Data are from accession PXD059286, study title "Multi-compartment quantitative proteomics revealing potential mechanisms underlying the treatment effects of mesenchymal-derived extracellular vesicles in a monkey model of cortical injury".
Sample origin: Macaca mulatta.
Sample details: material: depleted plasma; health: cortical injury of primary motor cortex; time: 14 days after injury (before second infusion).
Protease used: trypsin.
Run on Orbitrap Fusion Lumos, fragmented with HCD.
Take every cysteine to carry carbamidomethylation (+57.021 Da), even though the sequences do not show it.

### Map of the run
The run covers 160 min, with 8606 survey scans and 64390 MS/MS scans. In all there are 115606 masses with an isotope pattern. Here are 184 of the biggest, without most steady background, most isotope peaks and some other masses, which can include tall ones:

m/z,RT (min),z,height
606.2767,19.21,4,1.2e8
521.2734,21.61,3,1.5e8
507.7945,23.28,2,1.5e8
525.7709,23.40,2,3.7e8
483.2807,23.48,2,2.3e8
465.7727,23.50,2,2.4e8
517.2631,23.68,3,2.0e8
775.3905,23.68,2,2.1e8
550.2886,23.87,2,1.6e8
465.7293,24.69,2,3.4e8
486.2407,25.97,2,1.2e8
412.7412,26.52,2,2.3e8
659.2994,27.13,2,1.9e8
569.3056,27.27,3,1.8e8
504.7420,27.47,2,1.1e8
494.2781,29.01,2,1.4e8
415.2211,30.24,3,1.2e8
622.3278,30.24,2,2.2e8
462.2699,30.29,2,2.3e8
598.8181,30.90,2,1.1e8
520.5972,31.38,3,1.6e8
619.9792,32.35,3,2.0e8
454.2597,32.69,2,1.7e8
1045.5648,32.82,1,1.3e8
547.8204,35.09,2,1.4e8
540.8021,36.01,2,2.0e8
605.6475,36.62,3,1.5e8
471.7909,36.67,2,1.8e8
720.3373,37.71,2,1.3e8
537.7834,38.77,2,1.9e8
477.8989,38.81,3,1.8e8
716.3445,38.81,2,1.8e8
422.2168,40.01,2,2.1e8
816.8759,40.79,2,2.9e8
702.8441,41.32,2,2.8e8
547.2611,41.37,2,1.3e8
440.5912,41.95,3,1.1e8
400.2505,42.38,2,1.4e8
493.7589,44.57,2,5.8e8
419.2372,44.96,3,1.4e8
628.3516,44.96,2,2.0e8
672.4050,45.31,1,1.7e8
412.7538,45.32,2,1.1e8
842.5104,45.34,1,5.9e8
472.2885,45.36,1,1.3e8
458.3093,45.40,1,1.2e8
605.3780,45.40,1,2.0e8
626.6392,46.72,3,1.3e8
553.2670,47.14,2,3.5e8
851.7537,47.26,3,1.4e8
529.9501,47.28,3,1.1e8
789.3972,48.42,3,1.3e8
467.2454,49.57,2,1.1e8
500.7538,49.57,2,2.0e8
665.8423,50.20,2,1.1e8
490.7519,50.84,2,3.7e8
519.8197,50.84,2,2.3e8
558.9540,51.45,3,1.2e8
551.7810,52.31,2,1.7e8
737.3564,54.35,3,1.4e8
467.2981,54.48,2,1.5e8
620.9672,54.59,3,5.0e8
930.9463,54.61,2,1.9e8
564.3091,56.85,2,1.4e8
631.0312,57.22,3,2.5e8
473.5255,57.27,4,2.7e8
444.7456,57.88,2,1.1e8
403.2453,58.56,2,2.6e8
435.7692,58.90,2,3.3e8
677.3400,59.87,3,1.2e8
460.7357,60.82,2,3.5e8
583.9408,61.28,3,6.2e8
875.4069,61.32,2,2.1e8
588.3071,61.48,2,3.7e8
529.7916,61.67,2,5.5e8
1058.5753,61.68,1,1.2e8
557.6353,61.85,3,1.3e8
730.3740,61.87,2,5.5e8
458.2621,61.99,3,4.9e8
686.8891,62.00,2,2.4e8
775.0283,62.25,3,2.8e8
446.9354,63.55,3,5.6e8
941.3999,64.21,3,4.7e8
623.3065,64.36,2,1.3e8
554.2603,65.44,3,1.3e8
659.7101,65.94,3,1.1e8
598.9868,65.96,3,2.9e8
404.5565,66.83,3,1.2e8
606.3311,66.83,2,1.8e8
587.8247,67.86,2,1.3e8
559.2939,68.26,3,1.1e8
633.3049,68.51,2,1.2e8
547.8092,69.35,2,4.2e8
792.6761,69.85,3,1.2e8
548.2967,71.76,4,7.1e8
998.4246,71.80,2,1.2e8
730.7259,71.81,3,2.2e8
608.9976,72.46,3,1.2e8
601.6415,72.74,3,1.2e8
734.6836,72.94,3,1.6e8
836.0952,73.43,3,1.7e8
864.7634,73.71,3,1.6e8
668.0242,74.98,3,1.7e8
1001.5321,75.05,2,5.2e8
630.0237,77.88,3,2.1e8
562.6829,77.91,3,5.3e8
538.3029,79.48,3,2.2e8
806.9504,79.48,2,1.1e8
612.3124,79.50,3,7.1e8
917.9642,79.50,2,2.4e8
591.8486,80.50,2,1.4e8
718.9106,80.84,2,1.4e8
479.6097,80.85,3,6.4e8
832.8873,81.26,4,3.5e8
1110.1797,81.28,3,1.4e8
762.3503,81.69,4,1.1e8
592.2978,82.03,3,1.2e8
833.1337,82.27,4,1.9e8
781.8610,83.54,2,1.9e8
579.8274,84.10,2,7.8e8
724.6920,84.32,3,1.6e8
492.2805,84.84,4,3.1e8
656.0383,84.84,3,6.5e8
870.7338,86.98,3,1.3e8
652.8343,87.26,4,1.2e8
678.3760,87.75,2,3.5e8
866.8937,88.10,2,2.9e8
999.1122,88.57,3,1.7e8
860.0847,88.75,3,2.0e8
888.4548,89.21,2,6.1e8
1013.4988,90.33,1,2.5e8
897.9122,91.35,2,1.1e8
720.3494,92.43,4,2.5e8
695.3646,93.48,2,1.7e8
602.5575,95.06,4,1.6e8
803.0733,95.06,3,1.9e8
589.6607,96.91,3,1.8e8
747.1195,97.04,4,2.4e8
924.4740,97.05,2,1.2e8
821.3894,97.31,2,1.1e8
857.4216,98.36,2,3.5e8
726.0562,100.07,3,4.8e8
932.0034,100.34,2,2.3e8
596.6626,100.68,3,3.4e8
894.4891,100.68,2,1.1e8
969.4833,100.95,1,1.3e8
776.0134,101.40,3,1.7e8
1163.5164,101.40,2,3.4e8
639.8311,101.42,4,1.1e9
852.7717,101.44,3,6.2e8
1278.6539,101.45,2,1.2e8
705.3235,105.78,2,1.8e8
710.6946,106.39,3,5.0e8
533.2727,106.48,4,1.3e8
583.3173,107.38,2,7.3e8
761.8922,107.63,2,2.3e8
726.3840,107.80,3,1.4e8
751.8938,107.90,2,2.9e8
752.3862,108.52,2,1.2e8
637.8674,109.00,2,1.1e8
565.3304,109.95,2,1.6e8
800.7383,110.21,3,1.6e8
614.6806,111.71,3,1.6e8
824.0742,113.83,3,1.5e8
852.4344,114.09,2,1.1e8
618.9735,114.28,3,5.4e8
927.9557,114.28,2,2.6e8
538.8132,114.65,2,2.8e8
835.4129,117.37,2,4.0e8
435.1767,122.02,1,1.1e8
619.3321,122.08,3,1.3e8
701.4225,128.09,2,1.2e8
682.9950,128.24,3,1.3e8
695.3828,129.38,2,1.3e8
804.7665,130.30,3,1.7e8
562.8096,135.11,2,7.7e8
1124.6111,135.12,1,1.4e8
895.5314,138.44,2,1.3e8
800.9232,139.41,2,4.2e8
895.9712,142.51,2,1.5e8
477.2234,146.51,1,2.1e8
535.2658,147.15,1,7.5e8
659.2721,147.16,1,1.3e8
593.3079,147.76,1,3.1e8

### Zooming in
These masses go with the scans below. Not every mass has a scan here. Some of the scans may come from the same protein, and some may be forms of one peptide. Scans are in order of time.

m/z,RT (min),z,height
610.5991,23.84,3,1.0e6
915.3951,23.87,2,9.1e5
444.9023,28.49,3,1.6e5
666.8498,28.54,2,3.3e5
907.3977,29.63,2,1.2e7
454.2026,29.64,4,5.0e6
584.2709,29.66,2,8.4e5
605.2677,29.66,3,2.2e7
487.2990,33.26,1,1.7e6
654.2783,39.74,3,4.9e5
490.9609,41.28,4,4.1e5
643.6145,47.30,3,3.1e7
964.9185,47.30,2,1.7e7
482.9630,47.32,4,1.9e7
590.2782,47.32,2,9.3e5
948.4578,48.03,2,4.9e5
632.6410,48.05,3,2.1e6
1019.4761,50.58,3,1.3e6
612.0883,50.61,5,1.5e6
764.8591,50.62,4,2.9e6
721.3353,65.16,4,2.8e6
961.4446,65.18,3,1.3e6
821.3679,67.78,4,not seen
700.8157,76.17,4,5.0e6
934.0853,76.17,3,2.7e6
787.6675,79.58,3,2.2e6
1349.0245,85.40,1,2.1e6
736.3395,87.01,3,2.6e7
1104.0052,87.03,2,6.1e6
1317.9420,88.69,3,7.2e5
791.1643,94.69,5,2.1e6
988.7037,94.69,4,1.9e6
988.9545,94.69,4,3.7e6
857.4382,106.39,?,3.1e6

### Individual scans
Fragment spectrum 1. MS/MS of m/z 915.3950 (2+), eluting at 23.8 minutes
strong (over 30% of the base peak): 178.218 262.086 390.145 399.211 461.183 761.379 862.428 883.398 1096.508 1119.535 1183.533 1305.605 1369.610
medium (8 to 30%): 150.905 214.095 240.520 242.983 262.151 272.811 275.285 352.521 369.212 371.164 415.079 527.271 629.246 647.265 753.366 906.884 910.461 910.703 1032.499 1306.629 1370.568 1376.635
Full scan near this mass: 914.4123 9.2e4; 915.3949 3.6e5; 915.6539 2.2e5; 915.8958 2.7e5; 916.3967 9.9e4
Peak identities: b2 (262.086), y2 (262.151), b3 (390.145), y3 (399.211), b4 (461.183), y4 (527.271), b5-H2O (629.246), b5 (647.265), y6 (761.379), y7 (862.428), parent-CH4SO^2 (883.398), parent-NH3^2 (906.884), y9-CH4SO (1032.499), y9 (1096.508), y10-CH4SO (1119.535), y10 (1183.533), y11-CH4SO (1305.605), y11 (1369.610)
Proposed peptide: TCQAWSSM[+15.9949]TPHQHSR
Estimated probability: 99%
Competing matches: -
From: Apolipoprotein(a) (LPA, P14417)

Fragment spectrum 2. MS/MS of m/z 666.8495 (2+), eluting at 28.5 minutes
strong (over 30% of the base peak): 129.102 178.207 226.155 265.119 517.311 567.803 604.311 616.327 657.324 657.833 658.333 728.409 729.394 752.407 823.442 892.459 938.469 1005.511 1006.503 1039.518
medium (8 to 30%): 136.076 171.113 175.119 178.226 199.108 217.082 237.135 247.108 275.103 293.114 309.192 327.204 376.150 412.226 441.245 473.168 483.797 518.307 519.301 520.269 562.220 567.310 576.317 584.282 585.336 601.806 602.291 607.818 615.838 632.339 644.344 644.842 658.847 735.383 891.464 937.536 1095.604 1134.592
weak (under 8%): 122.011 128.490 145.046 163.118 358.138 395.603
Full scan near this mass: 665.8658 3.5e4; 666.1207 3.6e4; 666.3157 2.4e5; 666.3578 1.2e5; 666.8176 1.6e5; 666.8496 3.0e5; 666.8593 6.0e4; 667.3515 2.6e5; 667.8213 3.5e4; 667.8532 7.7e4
Peak identities: imm. Y (136.076), a2 (171.113), y1 (175.119), b2 (199.108), internal PK (226.155), b3-H2O (309.192), b3 (327.204), internal YPN[+0.9840] (376.150), b4 (441.245), y5 (517.311), b10-H2O^2 (520.269), y10^2 (567.803), a5 (576.317), b5 (604.311), y11-NH3^2 (607.818), y11^2 (616.327), y6 (632.339), parent-NH3^2 (658.333), y7 (729.394), y8 (892.459), y9 (1006.503), b10-H2O (1039.518), y10 (1134.592)
Proposed peptide: TPKNYPN[+0.9840]AGLTR
Estimated probability: 99%
Competing matches: -
From: Apolipoprotein(a) (LPA, P14417)

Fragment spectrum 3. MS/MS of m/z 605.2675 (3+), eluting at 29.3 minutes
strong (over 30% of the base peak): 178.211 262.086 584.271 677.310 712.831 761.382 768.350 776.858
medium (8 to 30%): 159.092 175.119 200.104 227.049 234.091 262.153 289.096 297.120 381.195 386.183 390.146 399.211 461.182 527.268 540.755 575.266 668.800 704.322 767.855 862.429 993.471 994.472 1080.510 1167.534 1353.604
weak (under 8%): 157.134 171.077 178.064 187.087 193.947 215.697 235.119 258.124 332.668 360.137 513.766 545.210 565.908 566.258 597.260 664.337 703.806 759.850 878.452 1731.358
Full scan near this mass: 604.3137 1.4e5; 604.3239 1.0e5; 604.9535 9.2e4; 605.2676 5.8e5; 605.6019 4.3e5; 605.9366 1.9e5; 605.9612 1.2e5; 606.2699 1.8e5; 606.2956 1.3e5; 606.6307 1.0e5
Relative to scan 1, the neutral mass is about 15.99 Da lighter. Recurring here: that scan's b2, b3, b4, y2, y3, y4, y6 and y7. Moved by the same mass: that scan's y9 to 1080.510, y10 to 1167.534, y11 to 1353.604.
Peak identities: imm. W (159.092), y1 (175.119), internal QA (200.104), a2 (234.091), internal PH (235.119), internal AW (258.124), b2 (262.086), y2 (262.153), internal CQ (289.096), y5^2 (332.668), internal CQA (360.137), y6^2 (381.195), internal QAW (386.183), b3 (390.146), y3 (399.211), b4 (461.182), y4 (527.268), y9^2 (540.755), y10-H2O^2 (575.266), y10^2 (584.271), y11-NH3^2 (668.800), y11^2 (677.310), y12-NH3^2 (704.322), y12^2 (712.831), y6 (761.382), y13-H2O^2 (767.855), y13-NH3^2 (768.350), y13^2 (776.858), y7 (862.429), y8 (993.471), y8 iso1 (994.472), y9 (1080.510), y10 (1167.534), y11 (1353.604)
Proposed peptide: TCQAWSSMTPHQHSR
Estimated probability: 99%
Competing matches: -
From: Apolipoprotein(a) (LPA, P14417)

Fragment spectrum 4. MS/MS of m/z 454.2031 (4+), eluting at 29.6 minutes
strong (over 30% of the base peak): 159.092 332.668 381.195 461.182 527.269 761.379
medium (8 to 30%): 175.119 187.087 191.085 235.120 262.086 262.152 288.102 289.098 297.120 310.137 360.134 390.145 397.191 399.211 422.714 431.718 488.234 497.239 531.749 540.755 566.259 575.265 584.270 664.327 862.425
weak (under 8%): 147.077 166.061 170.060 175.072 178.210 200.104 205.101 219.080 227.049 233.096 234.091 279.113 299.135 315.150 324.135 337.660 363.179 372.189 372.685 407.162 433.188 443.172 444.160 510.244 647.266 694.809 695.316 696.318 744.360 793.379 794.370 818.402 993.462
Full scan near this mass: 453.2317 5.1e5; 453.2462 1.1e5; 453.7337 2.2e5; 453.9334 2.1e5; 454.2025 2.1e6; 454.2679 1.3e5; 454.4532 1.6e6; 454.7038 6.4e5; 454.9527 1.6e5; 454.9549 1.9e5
The same neutral mass as scan 3, in a different charge state and at about the same time. Shared peaks include that scan's y4, y5^2, y6, y6^2, y7, y8, y9^2 and y10^2.
Peak identities: internal SS-CO (147.077), imm. W (159.092), internal SS (175.072), y1 (175.119), internal SM-CO (191.085), internal QA (200.104), internal MT-CO (205.101), internal SM (219.080), internal MT (233.096), a2 (234.091), internal PH (235.120), b2 (262.086), y2 (262.152), internal CQ (289.098), y5^2 (332.668), internal CQA (360.134), internal PHQ (363.179), y6-H2O^2 (372.189), y6-NH3^2 (372.685), y6^2 (381.195), b3 (390.145), y3 (399.211), internal SSMT (407.162), y7-H2O^2 (422.714), y7^2 (431.718), a4 (433.188), b4-H2O (443.172), b4-NH3 (444.160), b4 (461.182), y8-H2O^2 (488.234), y8^2 (497.239), y4-NH3 (510.244), y4 (527.269), y9-H2O^2 (531.749), y9^2 (540.755), y10-H2O^2 (575.265), y10^2 (584.270), b5 (647.266), y5 (664.327), y6-NH3 (744.360), y6 (761.379), y7 (862.425), y8 (993.462)
Proposed peptide: TCQAWSSMTPHQHSR
Estimated probability: 99%
Competing matches: -
From: Apolipoprotein(a) (LPA, P14417)

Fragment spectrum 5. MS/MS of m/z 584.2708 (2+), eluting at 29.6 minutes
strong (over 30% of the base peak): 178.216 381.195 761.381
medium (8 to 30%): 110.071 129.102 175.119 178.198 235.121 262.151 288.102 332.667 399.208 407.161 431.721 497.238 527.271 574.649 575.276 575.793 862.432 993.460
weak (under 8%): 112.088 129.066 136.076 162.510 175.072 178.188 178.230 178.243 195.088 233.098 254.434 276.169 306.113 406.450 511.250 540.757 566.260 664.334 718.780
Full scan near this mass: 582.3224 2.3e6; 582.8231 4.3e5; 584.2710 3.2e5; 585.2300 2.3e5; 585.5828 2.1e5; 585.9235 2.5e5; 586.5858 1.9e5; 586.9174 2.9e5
Against scan 3, this peptide measures about 646.25 Da lighter. The two peak together, so the shorter may have broken off the longer in the ion source. Shared peaks include scan 3's y3, y4, y5^2, y6, y6^2, y7, y8 and y9^2.
Peak identities: imm. H (110.071), imm. R-NH3 (112.088), b2 (175.072), y1 (175.119), internal MT (233.098), internal PH (235.121), y2 (262.151), b3-H2O (288.102), b3 (306.113), y5^2 (332.667), y6^2 (381.195), y3 (399.208), b4 (407.161), y7^2 (431.721), y8^2 (497.238), y4 (527.271), y9^2 (540.757), y5 (664.334), y6 (761.381), y7 (862.432), y8 (993.460)
Proposed peptide: SSMTPHQHSR
Estimated probability: 99%
Competing matches: -
From: Apolipoprotein(a) (LPA, P14417)

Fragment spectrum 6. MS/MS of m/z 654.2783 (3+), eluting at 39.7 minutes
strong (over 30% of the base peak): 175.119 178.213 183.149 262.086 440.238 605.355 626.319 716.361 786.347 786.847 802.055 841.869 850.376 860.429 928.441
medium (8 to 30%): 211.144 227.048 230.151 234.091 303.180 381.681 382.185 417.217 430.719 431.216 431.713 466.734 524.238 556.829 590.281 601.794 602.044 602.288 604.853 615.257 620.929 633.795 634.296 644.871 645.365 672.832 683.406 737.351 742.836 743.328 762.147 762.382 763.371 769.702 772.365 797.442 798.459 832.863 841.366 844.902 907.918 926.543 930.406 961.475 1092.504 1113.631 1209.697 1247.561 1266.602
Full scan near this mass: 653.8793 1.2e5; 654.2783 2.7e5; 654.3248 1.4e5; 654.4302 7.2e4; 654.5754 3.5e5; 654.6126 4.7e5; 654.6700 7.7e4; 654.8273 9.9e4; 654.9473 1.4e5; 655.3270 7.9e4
Peak identities: y1 (175.119), a2 (234.091), b2 (262.086), y2 (303.180), y5^2 (382.185), y6^2 (430.719), y3 (440.238), y9^2 (590.281), y4 (626.319), y10^2 (633.795), y10^2 iso1 (634.296), y11^2 (742.836), y5 (763.371), y12^2 (786.347), y12^2 iso1 (786.847), y13-H2O^2 (841.366), y13-NH3^2 (841.869), y13^2 (850.376), y6 (860.429), y14^2 (930.406), y7 (961.475), y8 (1092.504), y10 (1266.602)
Proposed peptide: TCQSW[+31.9898]SSMTPHWHQR
Estimated probability: 90%
Competing matches: -
From: Apolipoprotein(a) (LPA, P14417)

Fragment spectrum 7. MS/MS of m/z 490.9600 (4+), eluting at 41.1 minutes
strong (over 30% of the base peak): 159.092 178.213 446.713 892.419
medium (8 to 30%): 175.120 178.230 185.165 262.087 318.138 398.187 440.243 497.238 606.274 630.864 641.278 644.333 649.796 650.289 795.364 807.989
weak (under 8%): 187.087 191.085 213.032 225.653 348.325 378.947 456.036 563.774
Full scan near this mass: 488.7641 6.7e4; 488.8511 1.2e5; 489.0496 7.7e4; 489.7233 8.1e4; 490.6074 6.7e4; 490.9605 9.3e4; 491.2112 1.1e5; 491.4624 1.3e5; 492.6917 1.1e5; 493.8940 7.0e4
The same neutral mass as scan 6, in a different charge state. A modification may sit on another residue here, which would move the fragments between the two sites. Shared peaks include that scan's b2, y1 and y3.
Peak identities: imm. W (159.092), y1 (175.120), b2 (262.087), y5^2 (398.187), y3 (440.243), y6^2 (446.713), y7^2 (497.238), y9^2 (606.274), y4-NH3 (641.278), y10^2 (649.796), y5 (795.364), y6 (892.419)
Proposed peptide: TCQSWSSMTPHW[+31.9898]HQR
Estimated probability: 85%
Competing matches: another sequence or form [15%]
From: Apolipoprotein(a) (LPA, P14417)

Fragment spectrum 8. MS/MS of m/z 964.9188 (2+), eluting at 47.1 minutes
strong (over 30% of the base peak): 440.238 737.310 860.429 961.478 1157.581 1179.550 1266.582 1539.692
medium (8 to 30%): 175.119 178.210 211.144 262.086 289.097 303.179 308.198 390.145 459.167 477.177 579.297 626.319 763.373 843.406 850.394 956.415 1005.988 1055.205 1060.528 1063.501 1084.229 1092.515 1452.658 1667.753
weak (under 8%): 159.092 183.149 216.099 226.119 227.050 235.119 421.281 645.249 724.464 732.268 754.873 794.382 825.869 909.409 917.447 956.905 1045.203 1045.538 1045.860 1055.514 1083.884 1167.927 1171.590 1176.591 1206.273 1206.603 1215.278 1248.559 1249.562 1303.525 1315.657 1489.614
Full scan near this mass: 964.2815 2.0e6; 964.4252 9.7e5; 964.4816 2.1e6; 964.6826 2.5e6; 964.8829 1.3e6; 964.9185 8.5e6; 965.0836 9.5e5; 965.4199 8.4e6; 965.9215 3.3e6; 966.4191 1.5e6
Relative to scan 7, this peptide measures about 31.99 Da lighter. Recurring here: scan 7's b2, y1 and y3. Moved by the same mass: scan 7's y5 to 763.373, y6 to 860.429.
Peak identities: imm. W (159.092), y1 (175.119), internal QS (216.099), internal PH (235.119), b2 (262.086), internal CQ (289.097), y2 (303.179), b3 (390.145), y3 (440.238), b4-H2O (459.167), b4 (477.177), y4 (626.319), b5-H2O (645.249), y5 (763.373), y13-NH3^2 (825.869), y6-NH3 (843.406), y6 (860.429), y7 (961.478), y8 (1092.515), y9 (1179.550), y10-NH3 (1249.562), y10 (1266.582), b11 (1303.525), y11 (1452.658), b12 (1489.614), y12 (1539.692), y13 (1667.753)
Proposed peptide: TCQSWSSMTPHWHQR
Estimated probability: 99%
Competing matches: -
From: Apolipoprotein(a) (LPA, P14417)

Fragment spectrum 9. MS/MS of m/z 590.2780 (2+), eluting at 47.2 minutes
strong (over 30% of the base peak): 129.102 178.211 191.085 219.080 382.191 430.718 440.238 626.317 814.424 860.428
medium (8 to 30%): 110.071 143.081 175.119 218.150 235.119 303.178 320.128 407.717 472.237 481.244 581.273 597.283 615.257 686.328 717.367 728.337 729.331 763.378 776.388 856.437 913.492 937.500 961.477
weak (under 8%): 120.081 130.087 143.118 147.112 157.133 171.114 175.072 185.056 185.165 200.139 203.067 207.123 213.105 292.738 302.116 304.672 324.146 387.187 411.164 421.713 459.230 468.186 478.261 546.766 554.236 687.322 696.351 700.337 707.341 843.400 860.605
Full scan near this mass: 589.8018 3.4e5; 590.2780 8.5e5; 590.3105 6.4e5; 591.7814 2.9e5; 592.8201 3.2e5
Compared with scan 8, this peptide measures about 749.28 Da lighter. The two peak together, so the shorter may have broken off the longer in the ion source. Shared peaks include scan 8's y1, y2, y3, y4, y5, y6 and y7. Shifted by that mass: that scan's b11 to 554.236 (b5 here).
Peak identities: imm. H (110.071), y1 (175.119), a2 (191.085), internal PH-CO (207.123), b2 (219.080), internal PH (235.119), b3-H2O (302.116), y2 (303.178), b3 (320.128), internal HW (324.146), y5^2 (382.191), y6^2 (430.718), y3 (440.238), y7-H2O^2 (472.237), y7^2 (481.244), y8^2 (546.766), b5 (554.236), parent-H2O^2 (581.273), y4 (626.317), y5 (763.378), y6-NH3 (843.400), y6 (860.428), y7 (961.477)
Proposed peptide: SMTPHWHQR
Estimated probability: 99%
Competing matches: -
From: Apolipoprotein(a) (LPA, P14417)

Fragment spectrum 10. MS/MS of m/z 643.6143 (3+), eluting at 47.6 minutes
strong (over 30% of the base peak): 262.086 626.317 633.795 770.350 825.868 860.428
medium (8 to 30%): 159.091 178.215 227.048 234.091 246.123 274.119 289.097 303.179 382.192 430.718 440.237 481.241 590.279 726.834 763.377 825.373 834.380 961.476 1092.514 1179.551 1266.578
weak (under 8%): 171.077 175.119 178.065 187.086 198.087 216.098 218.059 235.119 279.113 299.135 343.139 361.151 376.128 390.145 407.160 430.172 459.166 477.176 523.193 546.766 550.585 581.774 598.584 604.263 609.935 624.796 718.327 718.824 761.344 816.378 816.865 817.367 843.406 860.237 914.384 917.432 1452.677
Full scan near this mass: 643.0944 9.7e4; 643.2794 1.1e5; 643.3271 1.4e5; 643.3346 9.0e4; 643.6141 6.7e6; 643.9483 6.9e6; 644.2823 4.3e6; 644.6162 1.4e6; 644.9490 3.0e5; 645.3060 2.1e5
The same neutral mass as scan 8, in a different charge state and at about the same time. The peaks in common include scan 8's y3, y4, y5, y6, y7, y8, y9 and y10.
Peak identities: imm. W (159.091), y1 (175.119), internal QS-H2O (198.087), internal QS (216.098), a2 (234.091), internal PH (235.119), internal SW-CO (246.123), b2 (262.086), internal SW (274.119), internal CQ (289.097), y2 (303.179), internal SWS-H2O (343.139), internal SWS (361.151), internal CQS (376.128), y5^2 (382.192), b3 (390.145), internal SSMT (407.160), y6^2 (430.718), y3 (440.237), b4-H2O (459.166), b4 (477.176), y7^2 (481.241), y8^2 (546.766), y9^2 (590.279), y14^3 (609.935), y4 (626.317), y10^2 (633.795), y11-NH3^2 (718.327), y11-NH3^2 iso1 (718.824), y11^2 (726.834), y12-H2O^2 (761.344), y5 (763.377), y12^2 (770.350), y13-H2O^2 (825.373), y13-NH3^2 (825.868), y13^2 (834.380), y6-NH3 (843.406), y6 (860.428), y7 (961.476), y8 (1092.514), y9 (1179.551), y10 (1266.578)
Proposed peptide: TCQSWSSMTPHWHQR
Estimated probability: 99%
Competing matches: -
From: Apolipoprotein(a) (LPA, P14417)

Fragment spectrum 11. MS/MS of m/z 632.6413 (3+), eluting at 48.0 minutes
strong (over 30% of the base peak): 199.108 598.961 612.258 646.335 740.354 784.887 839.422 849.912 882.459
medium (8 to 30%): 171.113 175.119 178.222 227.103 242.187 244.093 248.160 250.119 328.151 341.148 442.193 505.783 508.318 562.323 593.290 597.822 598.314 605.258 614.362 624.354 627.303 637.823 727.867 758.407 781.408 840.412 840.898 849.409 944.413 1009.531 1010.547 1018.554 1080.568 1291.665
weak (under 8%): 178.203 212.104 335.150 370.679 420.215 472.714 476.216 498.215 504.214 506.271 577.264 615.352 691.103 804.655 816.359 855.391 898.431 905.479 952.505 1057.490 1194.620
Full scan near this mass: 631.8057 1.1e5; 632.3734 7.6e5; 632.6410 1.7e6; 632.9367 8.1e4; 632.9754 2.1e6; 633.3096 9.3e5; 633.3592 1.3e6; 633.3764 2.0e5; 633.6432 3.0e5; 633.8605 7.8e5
Peak identities: a2 (171.113), y1 (175.119), b2 (199.108), internal PN (212.104), internal PE (227.103), internal EN (244.093), b3 (328.151), y2 (335.150), internal PEN (341.148), y5^2 (370.679), y6^2 (420.215), b4 (442.193), y3 (498.215), internal PENY (504.214), a5 (577.264), y15^3 (598.961), b5 (605.258), y4 (612.258), y11-NH3^2 (637.823), y11^2 (646.335), y12^2 (727.867), y5 (740.354), y13^2 (784.887), b7 (816.359), y6 (839.422), y14-H2O^2 (840.412), y14-NH3^2 (840.898), y14^2 (849.409), y14^2 iso1 (849.912), b9 (944.413), y7 (952.505), y8 (1009.531), b10 (1057.490), y9 (1080.568), y10 (1194.620), y11 (1291.665)
Proposed peptide: TPENYPNAGLVKNYCR
Estimated probability: 99%
Competing matches: -
From: Apolipoprotein(a) (LPA, P14417)

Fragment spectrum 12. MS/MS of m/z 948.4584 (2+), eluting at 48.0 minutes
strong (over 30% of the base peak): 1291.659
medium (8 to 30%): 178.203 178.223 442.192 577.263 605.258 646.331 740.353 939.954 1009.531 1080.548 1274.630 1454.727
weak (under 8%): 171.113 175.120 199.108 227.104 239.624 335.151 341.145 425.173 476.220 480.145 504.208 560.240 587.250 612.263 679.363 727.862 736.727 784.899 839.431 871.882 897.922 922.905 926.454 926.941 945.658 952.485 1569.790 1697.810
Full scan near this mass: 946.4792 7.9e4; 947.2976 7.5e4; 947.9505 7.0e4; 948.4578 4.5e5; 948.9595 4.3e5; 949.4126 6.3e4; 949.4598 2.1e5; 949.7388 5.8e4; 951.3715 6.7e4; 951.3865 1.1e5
The same neutral mass as scan 11, at another charge and at about the same time. The peaks in common include that scan's y6, y7, y8, y9, y11, y11^2, y12^2 and y13^2.
Peak identities: a2 (171.113), y1 (175.120), b2 (199.108), internal PE (227.104), y2 (335.151), internal PEN (341.145), b4-NH3 (425.173), b4 (442.192), internal PENY (504.208), a5 (577.263), b5-H2O (587.250), b5 (605.258), y4 (612.263), y11^2 (646.331), y12^2 (727.862), y5 (740.353), y13^2 (784.899), y6 (839.431), y15^2 (897.922), parent-NH3^2 (939.954), y7 (952.485), y8 (1009.531), y9 (1080.548), y11-NH3 (1274.630), y11 (1291.659), y12 (1454.727), y14 (1697.810)
Proposed peptide: TPENYPNAGLVKNYCR
Estimated probability: 99%
Competing matches: -
From: Apolipoprotein(a) (LPA, P14417)

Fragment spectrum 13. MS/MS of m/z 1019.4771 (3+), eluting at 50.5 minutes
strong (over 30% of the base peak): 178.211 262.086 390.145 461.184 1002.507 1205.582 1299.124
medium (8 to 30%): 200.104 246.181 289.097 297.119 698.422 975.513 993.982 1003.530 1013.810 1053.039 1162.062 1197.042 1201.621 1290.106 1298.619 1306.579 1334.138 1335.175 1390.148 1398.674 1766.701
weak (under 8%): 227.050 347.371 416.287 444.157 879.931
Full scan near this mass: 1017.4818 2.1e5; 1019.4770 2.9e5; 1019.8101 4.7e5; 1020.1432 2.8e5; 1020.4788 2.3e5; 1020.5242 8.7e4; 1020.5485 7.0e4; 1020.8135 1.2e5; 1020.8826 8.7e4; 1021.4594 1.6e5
Peak identities: internal QA (200.104), y2 (246.181), b2 (262.086), internal CQ (289.097), b3 (390.145), y4 (416.287), b4-NH3 (444.157), b4 (461.184), y7 (698.422), y9 (975.513), y18-NH3^2 (993.982), y18^2 (1002.507), parent-NH3^3 (1013.810), y19^2 (1053.039), y21^2 (1162.062), y11 (1201.621), y22^2 (1205.582), y23-NH3^2 (1290.106), y23^2 (1298.619), y23^2 iso1 (1299.124), y24^2 (1334.138)
Proposed peptide: TCQAWSSMTPHSHSRTPENYPNAGLVK
Estimated probability: 90%
Competing matches: -
From: Apolipoprotein(a) (LPA, P14417)

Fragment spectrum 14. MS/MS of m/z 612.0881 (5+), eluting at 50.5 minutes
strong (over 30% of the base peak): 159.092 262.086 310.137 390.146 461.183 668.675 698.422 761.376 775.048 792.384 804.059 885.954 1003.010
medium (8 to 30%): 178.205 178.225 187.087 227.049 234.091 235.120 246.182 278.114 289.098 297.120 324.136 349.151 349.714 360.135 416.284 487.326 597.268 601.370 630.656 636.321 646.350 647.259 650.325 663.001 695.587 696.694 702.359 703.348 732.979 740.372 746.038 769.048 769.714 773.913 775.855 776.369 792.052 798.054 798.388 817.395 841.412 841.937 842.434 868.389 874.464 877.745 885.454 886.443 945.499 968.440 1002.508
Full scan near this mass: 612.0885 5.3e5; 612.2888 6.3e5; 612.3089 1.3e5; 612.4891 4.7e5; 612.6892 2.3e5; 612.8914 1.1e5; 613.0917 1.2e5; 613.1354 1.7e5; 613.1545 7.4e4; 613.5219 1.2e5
Same neutral mass as scan 13, in a different charge state and at about the same time. The peaks in common include that scan's b2, b3, b4, y2, y4, y7 and y18^2.
Peak identities: imm. W (159.092), a2 (234.091), internal PH (235.120), y2 (246.182), b2 (262.086), internal CQ (289.098), y7^2 (349.714), internal CQA (360.135), b3 (390.146), y4 (416.284), b4 (461.183), y5 (487.326), y6 (601.370), y17^3 (636.321), b5 (647.259), y18^3 (668.675), y7 (698.422), y19^3 (702.359), y20^3 (746.038), y21^3 (775.048), y22^3 (804.059), y15^2 (841.937), y15^2 iso1 (842.434), y16^2 (885.454), y16^2 iso1 (885.954), y18^2 (1002.508), y18^2 iso1 (1003.010)
Proposed peptide: TCQAWSSMTPHSHSRTPENYPNAGLVK
Estimated probability: 99%
Competing matches: -
From: Apolipoprotein(a) (LPA, P14417)
Likely interfering peptide: YNALDLTNNGK (2+, m/z 611.81): b2 (278.114), b3 (349.151), y6 (646.350), y7 (761.376), y8 (874.464), y9 (945.499)

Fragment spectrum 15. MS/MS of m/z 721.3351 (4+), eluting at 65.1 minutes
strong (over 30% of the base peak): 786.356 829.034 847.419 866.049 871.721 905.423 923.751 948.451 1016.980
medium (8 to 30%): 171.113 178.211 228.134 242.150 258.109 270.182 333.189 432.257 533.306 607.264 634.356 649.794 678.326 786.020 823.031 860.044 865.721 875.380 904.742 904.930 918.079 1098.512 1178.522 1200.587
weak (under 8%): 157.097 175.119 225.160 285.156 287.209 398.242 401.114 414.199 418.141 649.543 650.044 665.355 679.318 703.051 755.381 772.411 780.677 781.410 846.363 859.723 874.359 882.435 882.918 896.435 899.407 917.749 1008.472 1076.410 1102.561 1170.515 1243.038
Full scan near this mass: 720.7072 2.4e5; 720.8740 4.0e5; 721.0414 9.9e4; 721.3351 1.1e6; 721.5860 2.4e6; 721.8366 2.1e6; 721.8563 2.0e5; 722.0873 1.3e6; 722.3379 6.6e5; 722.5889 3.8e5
Peak identities: internal GV (157.097), b2 (171.113), y1 (175.119), internal VQ (228.134), internal QE (258.109), b3 (270.182), internal GVQ (285.156), y3 (333.189), b4 (398.242), internal GVQE (414.199), internal QEC (418.141), y4 (432.257), y5 (533.306), y6 (634.356), y18^3 (678.326), y20^3 (786.020), y20^3 iso1 (786.356), y21^3 (829.034), y15^2 (847.419), y22^3 (871.721), y23^3 (904.742), y16^2 (904.930), y24^3 (923.751), y17^2 (948.451), y18-NH3^2 (1008.472), y18^2 (1016.980), y19^2 (1098.512), y10 (1102.561), y20^2 (1178.522), y21^2 (1243.038)
Proposed peptide: LGVQECYHSN[+0.9840]GQSYRGTYFTTVTGR
Estimated probability: 98%
Competing matches: -
From: Apolipoprotein(a) (LPA, P14417)

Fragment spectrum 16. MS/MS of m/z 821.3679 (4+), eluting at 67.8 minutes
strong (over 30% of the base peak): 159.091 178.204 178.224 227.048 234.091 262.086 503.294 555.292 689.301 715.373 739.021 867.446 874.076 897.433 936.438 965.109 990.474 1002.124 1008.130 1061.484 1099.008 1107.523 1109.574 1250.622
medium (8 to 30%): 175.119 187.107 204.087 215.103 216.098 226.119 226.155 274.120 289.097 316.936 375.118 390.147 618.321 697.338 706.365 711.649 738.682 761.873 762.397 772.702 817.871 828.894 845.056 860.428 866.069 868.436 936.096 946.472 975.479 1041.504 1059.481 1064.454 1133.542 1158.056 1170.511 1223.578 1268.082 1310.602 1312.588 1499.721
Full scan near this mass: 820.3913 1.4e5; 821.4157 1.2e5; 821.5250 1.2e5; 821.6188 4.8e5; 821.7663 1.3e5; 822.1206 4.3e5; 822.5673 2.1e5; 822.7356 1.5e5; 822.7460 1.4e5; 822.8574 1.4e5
Relative to scan 8, the neutral mass is about 1353.62 Da heavier. The peaks in common include scan 8's b2, b3 and y1.
Peak identities: imm. W (159.091), y1 (175.119), internal QS (216.098), a2 (234.091), b2 (262.086), internal SW (274.120), internal CQ (289.097), b3 (390.147), y5 (503.294), y6 (618.321), y7 (715.373), y18^3 (738.682), y14^2 (828.894), y21^3 (845.056), y8-H2O (860.428), y22^3 (874.076), y15^2 (897.433), y23^3 (936.096), y23^3 iso1 (936.438), y24^3 (965.109), y16^2 (990.474), y9 (1041.504), y18-NH3^2 (1099.008), y18^2 (1107.523), y19^2 (1158.056), y20^2 (1223.578), y22^2 (1310.602)
Proposed peptide: TCQSWSSMTPHWHQRTTEYYPDGGLTR
Estimated probability: 99%
Competing matches: -
From: Apolipoprotein(a) (LPA, P14417)

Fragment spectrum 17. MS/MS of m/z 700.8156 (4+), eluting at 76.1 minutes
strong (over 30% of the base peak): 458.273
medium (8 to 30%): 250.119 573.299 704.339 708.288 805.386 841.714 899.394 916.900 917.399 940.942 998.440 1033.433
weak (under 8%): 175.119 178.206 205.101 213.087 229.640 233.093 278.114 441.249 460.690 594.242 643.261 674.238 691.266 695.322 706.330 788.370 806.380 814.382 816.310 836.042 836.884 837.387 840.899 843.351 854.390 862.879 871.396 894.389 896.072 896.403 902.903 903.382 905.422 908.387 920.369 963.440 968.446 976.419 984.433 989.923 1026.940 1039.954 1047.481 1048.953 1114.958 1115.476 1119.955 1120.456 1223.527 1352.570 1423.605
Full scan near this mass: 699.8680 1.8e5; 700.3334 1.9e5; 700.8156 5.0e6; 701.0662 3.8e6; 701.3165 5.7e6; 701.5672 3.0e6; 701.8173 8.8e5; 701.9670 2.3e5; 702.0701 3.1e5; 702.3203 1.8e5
Peak identities: y1 (175.119), internal TM-CO (205.101), internal PD (213.087), y4^2 (229.640), internal TM (233.093), a2 (250.119), b2 (278.114), y4-NH3 (441.249), y4 (458.273), b7^2 (460.690), y5 (573.299), b4 (594.242), b5-NH3 (691.266), b11^2 (695.322), y6 (704.339), b5 (708.288), y19^3 (788.370), y7 (805.386), b13^2 (836.884), b13^2 iso1 (837.387), y13^2 (840.899), y20^3 (841.714), y21^3 (896.072), y21^3 iso1 (896.403), y14^2 (905.422), b14-NH3^2 (908.387), b14^2 (916.900), b14^2 iso1 (917.399), b7 (920.369), y15^2 (940.942), y8 (968.446), b15-NH3^2 (989.923), b15^2 (998.440), b16-H2O^2 (1039.954), b16^2 (1048.953), b9 (1120.456)
Proposed peptide: NYCRNPDAEIRPWCYTMDPSVR
Estimated probability: 99%
Competing matches: -
From: Apolipoprotein(a) (LPA, P14417)

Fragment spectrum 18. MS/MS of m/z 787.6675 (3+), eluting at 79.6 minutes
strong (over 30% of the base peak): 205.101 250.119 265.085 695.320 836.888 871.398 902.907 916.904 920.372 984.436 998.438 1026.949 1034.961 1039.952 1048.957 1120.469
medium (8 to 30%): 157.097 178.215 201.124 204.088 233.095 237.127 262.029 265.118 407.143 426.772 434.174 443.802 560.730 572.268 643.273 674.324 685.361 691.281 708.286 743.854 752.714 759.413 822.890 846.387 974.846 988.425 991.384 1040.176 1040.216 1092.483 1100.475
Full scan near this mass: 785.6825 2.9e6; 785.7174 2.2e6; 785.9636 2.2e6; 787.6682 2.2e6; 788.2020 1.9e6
Compared with scan 17, the neutral mass is about 439.25 Da lighter. Recurring here: scan 17's b5, b7, b11^2, b13^2, b14^2, b15^2 and b16^2. Moved by the same mass: scan 17's y6 to 265.085 (y2 here).
Peak identities: internal TM-CO (205.101), internal TM (233.095), a2 (250.119), y2 (265.085), internal YT (265.118), b9^2 (560.730), b11^2 (695.320), b5 (708.286), b12^2 (743.854), b13^2 (836.888), b14^2 (916.904), b7 (920.372), b15^2 (998.438), b16-H2O^2 (1039.952), b16^2 (1048.957)
Proposed peptide: NYCRNPDAEIRPWCYTMD
Estimated probability: 99%
Competing matches: -
From: Apolipoprotein(a) (LPA, P14417)

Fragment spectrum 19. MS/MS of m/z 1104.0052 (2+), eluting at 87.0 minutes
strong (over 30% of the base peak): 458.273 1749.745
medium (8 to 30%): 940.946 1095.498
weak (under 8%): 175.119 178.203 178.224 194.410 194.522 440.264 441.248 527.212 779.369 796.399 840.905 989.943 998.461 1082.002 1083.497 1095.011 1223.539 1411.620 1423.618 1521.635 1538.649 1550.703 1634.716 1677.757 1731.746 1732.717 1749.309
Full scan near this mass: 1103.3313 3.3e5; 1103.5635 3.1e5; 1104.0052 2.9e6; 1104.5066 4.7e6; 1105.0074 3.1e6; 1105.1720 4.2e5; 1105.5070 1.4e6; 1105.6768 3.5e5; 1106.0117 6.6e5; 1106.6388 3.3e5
Relative to scan 17, the neutral mass is about 593.24 Da lighter. The peaks in common include scan 17's y1, y4, y13^2 and y15^2. Moved by the same mass: that scan's b9 to 527.212 (b5 here).
Peak identities: y1 (175.119), y4-H2O (440.264), y4-NH3 (441.248), y4 (458.273), b5 (527.212), b7-NH3 (779.369), b7 (796.399), y13^2 (840.905), y15^2 (940.946), y16-NH3^2 (989.943), y16^2 (998.461), parent-H2O^2 (1095.011), parent-NH3^2 (1095.498), y11 (1411.620), y12-NH3 (1550.703), b13 (1634.716), b14-H2O (1731.746), b14-NH3 (1732.717), b14 (1749.745)
Proposed peptide: NPDAEIRPWCYTMDPSVR
Estimated probability: 90%
Competing matches: -
From: Apolipoprotein(a) (LPA, P14417)

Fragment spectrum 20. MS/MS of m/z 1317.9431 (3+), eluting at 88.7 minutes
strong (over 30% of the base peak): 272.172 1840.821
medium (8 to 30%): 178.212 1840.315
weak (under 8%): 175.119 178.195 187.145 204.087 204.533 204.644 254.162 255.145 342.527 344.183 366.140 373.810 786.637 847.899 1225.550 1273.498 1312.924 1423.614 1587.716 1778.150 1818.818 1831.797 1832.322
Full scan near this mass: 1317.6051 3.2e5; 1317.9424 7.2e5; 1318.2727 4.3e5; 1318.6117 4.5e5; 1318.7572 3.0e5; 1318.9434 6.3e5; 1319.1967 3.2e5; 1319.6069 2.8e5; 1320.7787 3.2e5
Peak identities: y1 (175.119), a2 (187.145), y2-H2O (254.162), y2-NH3 (255.145), y2 (272.172), b3 (344.183), y13^2 (847.899), b30-NH3^2 (1831.797), b30^2 (1840.315), b30^2 iso1 (1840.821)
Proposed peptide: TIEYYPNGGLTKNYCRNPDAEIRPWCYTMDPR selected as M+1
Estimated probability: 55%
Competing matches: another sequence or form [45%]
From: Apolipoprotein(a) (LPA, P14417), if the peptide is right

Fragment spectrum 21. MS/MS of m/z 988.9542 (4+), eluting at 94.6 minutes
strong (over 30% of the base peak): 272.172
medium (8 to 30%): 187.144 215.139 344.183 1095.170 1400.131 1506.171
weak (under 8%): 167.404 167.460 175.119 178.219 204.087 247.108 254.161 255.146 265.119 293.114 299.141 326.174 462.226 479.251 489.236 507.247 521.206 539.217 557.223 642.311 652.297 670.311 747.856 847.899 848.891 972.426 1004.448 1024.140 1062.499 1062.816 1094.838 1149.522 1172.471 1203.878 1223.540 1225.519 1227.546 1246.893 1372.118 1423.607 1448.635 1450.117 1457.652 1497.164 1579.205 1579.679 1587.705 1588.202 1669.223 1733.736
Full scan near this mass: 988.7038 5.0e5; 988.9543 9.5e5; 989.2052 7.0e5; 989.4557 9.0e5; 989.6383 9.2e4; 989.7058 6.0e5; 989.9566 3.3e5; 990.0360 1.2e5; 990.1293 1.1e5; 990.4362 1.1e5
Peak identities: y1 (175.119), a2 (187.144), b2 (215.139), internal YT-H2O (247.108), y2-H2O (254.161), y2-NH3 (255.146), internal YT (265.119), y2 (272.172), internal EY (293.114), b3-H2O (326.174), b3 (344.183), a4 (479.251), b4-H2O (489.236), b4 (507.247), a5 (642.311), b5-H2O (652.297), b5 (670.311), y11^2 (747.856), y13^2 (847.899), y27^3 (1094.838), y27^3 iso1 (1095.170), y9 (1225.519), b30^3 (1227.546), y21^2 (1372.118)
Proposed peptide: TIEYYPNGGLTKN[+0.9840]YCRNPDAEIRPWCYTMDPR selected as M+1
Estimated probability: 40%
Competing matches: TIEYYPNGGLTKNYCRN[+0.9840]PDAEIRPWCYTMDPR selected as M+1 [25%]; TIEYYPN[+0.9840]GGLTKNYCRNPDAEIRPWCYTMDPR selected as M+1 [20%]
From: Apolipoprotein(a) (LPA, P14417)

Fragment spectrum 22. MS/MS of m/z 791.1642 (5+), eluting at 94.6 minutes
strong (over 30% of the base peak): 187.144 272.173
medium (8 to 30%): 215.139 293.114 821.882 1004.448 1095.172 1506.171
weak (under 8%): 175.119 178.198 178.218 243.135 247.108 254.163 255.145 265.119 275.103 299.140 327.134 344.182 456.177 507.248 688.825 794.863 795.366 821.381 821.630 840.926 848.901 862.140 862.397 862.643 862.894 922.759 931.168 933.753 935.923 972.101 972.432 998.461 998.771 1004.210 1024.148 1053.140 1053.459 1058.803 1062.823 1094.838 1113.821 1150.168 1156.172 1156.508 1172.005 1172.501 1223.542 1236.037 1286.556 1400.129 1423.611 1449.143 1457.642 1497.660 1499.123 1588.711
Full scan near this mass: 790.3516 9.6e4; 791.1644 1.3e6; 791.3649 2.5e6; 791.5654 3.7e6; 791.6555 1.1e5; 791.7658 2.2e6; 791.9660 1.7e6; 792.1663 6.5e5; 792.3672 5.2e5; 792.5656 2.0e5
Peak identities: y1 (175.119), a2 (187.144), b2 (215.139), internal IE (243.135), internal YT-H2O (247.108), y2-H2O (254.163), y2-NH3 (255.145), internal YT (265.119), y2 (272.173), internal EY-H2O (275.103), internal EY (293.114), internal YY-CO (299.140), internal YY (327.134), b3 (344.182), internal EYY (456.177), b4 (507.248), y25^3 (1024.148), y27^3 (1094.838), y27^3 iso1 (1095.172)
Proposed peptide: TIEYYPN[+0.9840]GGLTKNYCRNPDAEIRPWCYTMDPR
Estimated probability: 40%
Competing matches: TIEYYPNGGLTKN[+0.9840]YCRNPDAEIRPWCYTMDPR [10%]; TIEYYPNGGLTKNYCRN[+0.9840]PDAEIRPWCYTMDPR [5%]; another sequence or form [45%]
From: Apolipoprotein(a) (LPA, P14417), if the peptide is right

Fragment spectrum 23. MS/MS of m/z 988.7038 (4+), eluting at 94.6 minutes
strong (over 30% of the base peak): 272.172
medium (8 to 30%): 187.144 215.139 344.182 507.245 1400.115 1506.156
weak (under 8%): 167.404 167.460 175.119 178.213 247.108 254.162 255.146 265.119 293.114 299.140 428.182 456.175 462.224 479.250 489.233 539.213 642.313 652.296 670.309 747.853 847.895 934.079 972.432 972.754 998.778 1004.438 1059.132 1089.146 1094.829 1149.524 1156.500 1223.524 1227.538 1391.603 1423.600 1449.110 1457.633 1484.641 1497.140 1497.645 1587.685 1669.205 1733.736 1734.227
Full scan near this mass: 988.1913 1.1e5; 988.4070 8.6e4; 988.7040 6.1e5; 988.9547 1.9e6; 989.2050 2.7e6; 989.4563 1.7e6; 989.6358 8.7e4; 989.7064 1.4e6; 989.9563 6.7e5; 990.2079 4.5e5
Peak identities: y1 (175.119), a2 (187.144), b2 (215.139), internal YT-H2O (247.108), y2-H2O (254.162), y2-NH3 (255.146), internal YT (265.119), y2 (272.172), internal EY (293.114), b3 (344.182), internal EYY (456.175), a4 (479.250), b4-H2O (489.233), b4 (507.245), internal YYPN[+0.9840] (539.213), a5 (642.313), b5-H2O (652.296), b5 (670.309), y11^2 (747.853), y13^2 (847.895), y27^3 (1094.829), b30^3 (1227.538)
Proposed peptide: TIEYYPN[+0.9840]GGLTKNYCRNPDAEIRPWCYTMDPR
Estimated probability: 55%
Competing matches: TIEYYPNGGLTKN[+0.9840]YCRNPDAEIRPWCYTMDPR [10%]; TIEYYPNGGLTKNYCRN[+0.9840]PDAEIRPWCYTMDPR [5%]; another sequence or form [30%]
From: Apolipoprotein(a) (LPA, P14417), if the peptide is right

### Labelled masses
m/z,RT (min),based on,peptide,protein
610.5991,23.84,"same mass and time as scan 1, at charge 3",TCQAWSSM[+15.9949]TPHQHSR,LPA
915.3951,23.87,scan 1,TCQAWSSM[+15.9949]TPHQHSR,LPA
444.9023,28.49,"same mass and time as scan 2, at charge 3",TPKNYPN[+0.9840]AGLTR,LPA
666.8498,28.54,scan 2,TPKNYPN[+0.9840]AGLTR,LPA
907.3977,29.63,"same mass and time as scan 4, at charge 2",TCQAWSSMTPHQHSR,LPA
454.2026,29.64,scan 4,TCQAWSSMTPHQHSR,LPA
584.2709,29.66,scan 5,SSMTPHQHSR,LPA
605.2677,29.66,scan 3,TCQAWSSMTPHQHSR,LPA
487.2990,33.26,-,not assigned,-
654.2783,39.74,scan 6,TCQSW[+31.9898]SSMTPHWHQR,LPA
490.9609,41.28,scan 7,TCQSWSSMTPHW[+31.9898]HQR,LPA
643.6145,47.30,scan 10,TCQSWSSMTPHWHQR,LPA
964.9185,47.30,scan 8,TCQSWSSMTPHWHQR,LPA
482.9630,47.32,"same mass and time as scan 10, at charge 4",TCQSWSSMTPHWHQR,LPA
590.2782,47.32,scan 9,SMTPHWHQR,LPA
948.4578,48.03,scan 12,TPENYPNAGLVKNYCR,LPA
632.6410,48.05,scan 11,TPENYPNAGLVKNYCR,LPA
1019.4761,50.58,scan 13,TCQAWSSMTPHSHSRTPENYPNAGLVK,LPA
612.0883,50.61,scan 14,TCQAWSSMTPHSHSRTPENYPNAGLVK,LPA
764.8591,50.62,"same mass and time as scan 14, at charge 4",TCQAWSSMTPHSHSRTPENYPNAGLVK,LPA
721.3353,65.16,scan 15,LGVQECYHSN[+0.9840]GQSYRGTYFTTVTGR,LPA
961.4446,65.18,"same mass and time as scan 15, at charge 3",LGVQECYHSN[+0.9840]GQSYRGTYFTTVTGR,LPA
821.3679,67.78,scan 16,TCQSWSSMTPHWHQRTTEYYPDGGLTR,LPA
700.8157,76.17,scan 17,NYCRNPDAEIRPWCYTMDPSVR,LPA
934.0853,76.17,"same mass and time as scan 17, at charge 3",NYCRNPDAEIRPWCYTMDPSVR,LPA
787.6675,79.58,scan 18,NYCRNPDAEIRPWCYTMD,LPA
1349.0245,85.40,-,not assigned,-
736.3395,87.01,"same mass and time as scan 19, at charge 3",NPDAEIRPWCYTMDPSVR,LPA
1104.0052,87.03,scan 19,NPDAEIRPWCYTMDPSVR,LPA
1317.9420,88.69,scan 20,TIEYYPNGGLTKNYCRNPDAEIRPWCYTMDPR selected as M+1 (uncertain),"LPA, if the peptide is right"
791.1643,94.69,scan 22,TIEYYPN[+0.9840]GGLTKNYCRNPDAEIRPWCYTMDPR (only a guess),"LPA, if the peptide is right"
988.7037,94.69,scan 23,TIEYYPN[+0.9840]GGLTKNYCRNPDAEIRPWCYTMDPR (uncertain),"LPA, if the peptide is right"
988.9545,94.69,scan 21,TIEYYPNGGLTKN[+0.9840]YCRNPDAEIRPWCYTMDPR selected as M+1 (uncertain),LPA
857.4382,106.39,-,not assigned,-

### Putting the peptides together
- Scans 1, 2, 3, 4, 5, 6, 7, 8, 9, 10, 11, 12, 13, 14, 15, 16, 17, 18, 19 and 21: 13 peptides of Apolipoprotein(a) (LPA, P14417). These scans cover residues 387-442, 526-574, 640-666 and 761-792 of its 1420 residues. Scans 20, 22 and 23 may belong here too.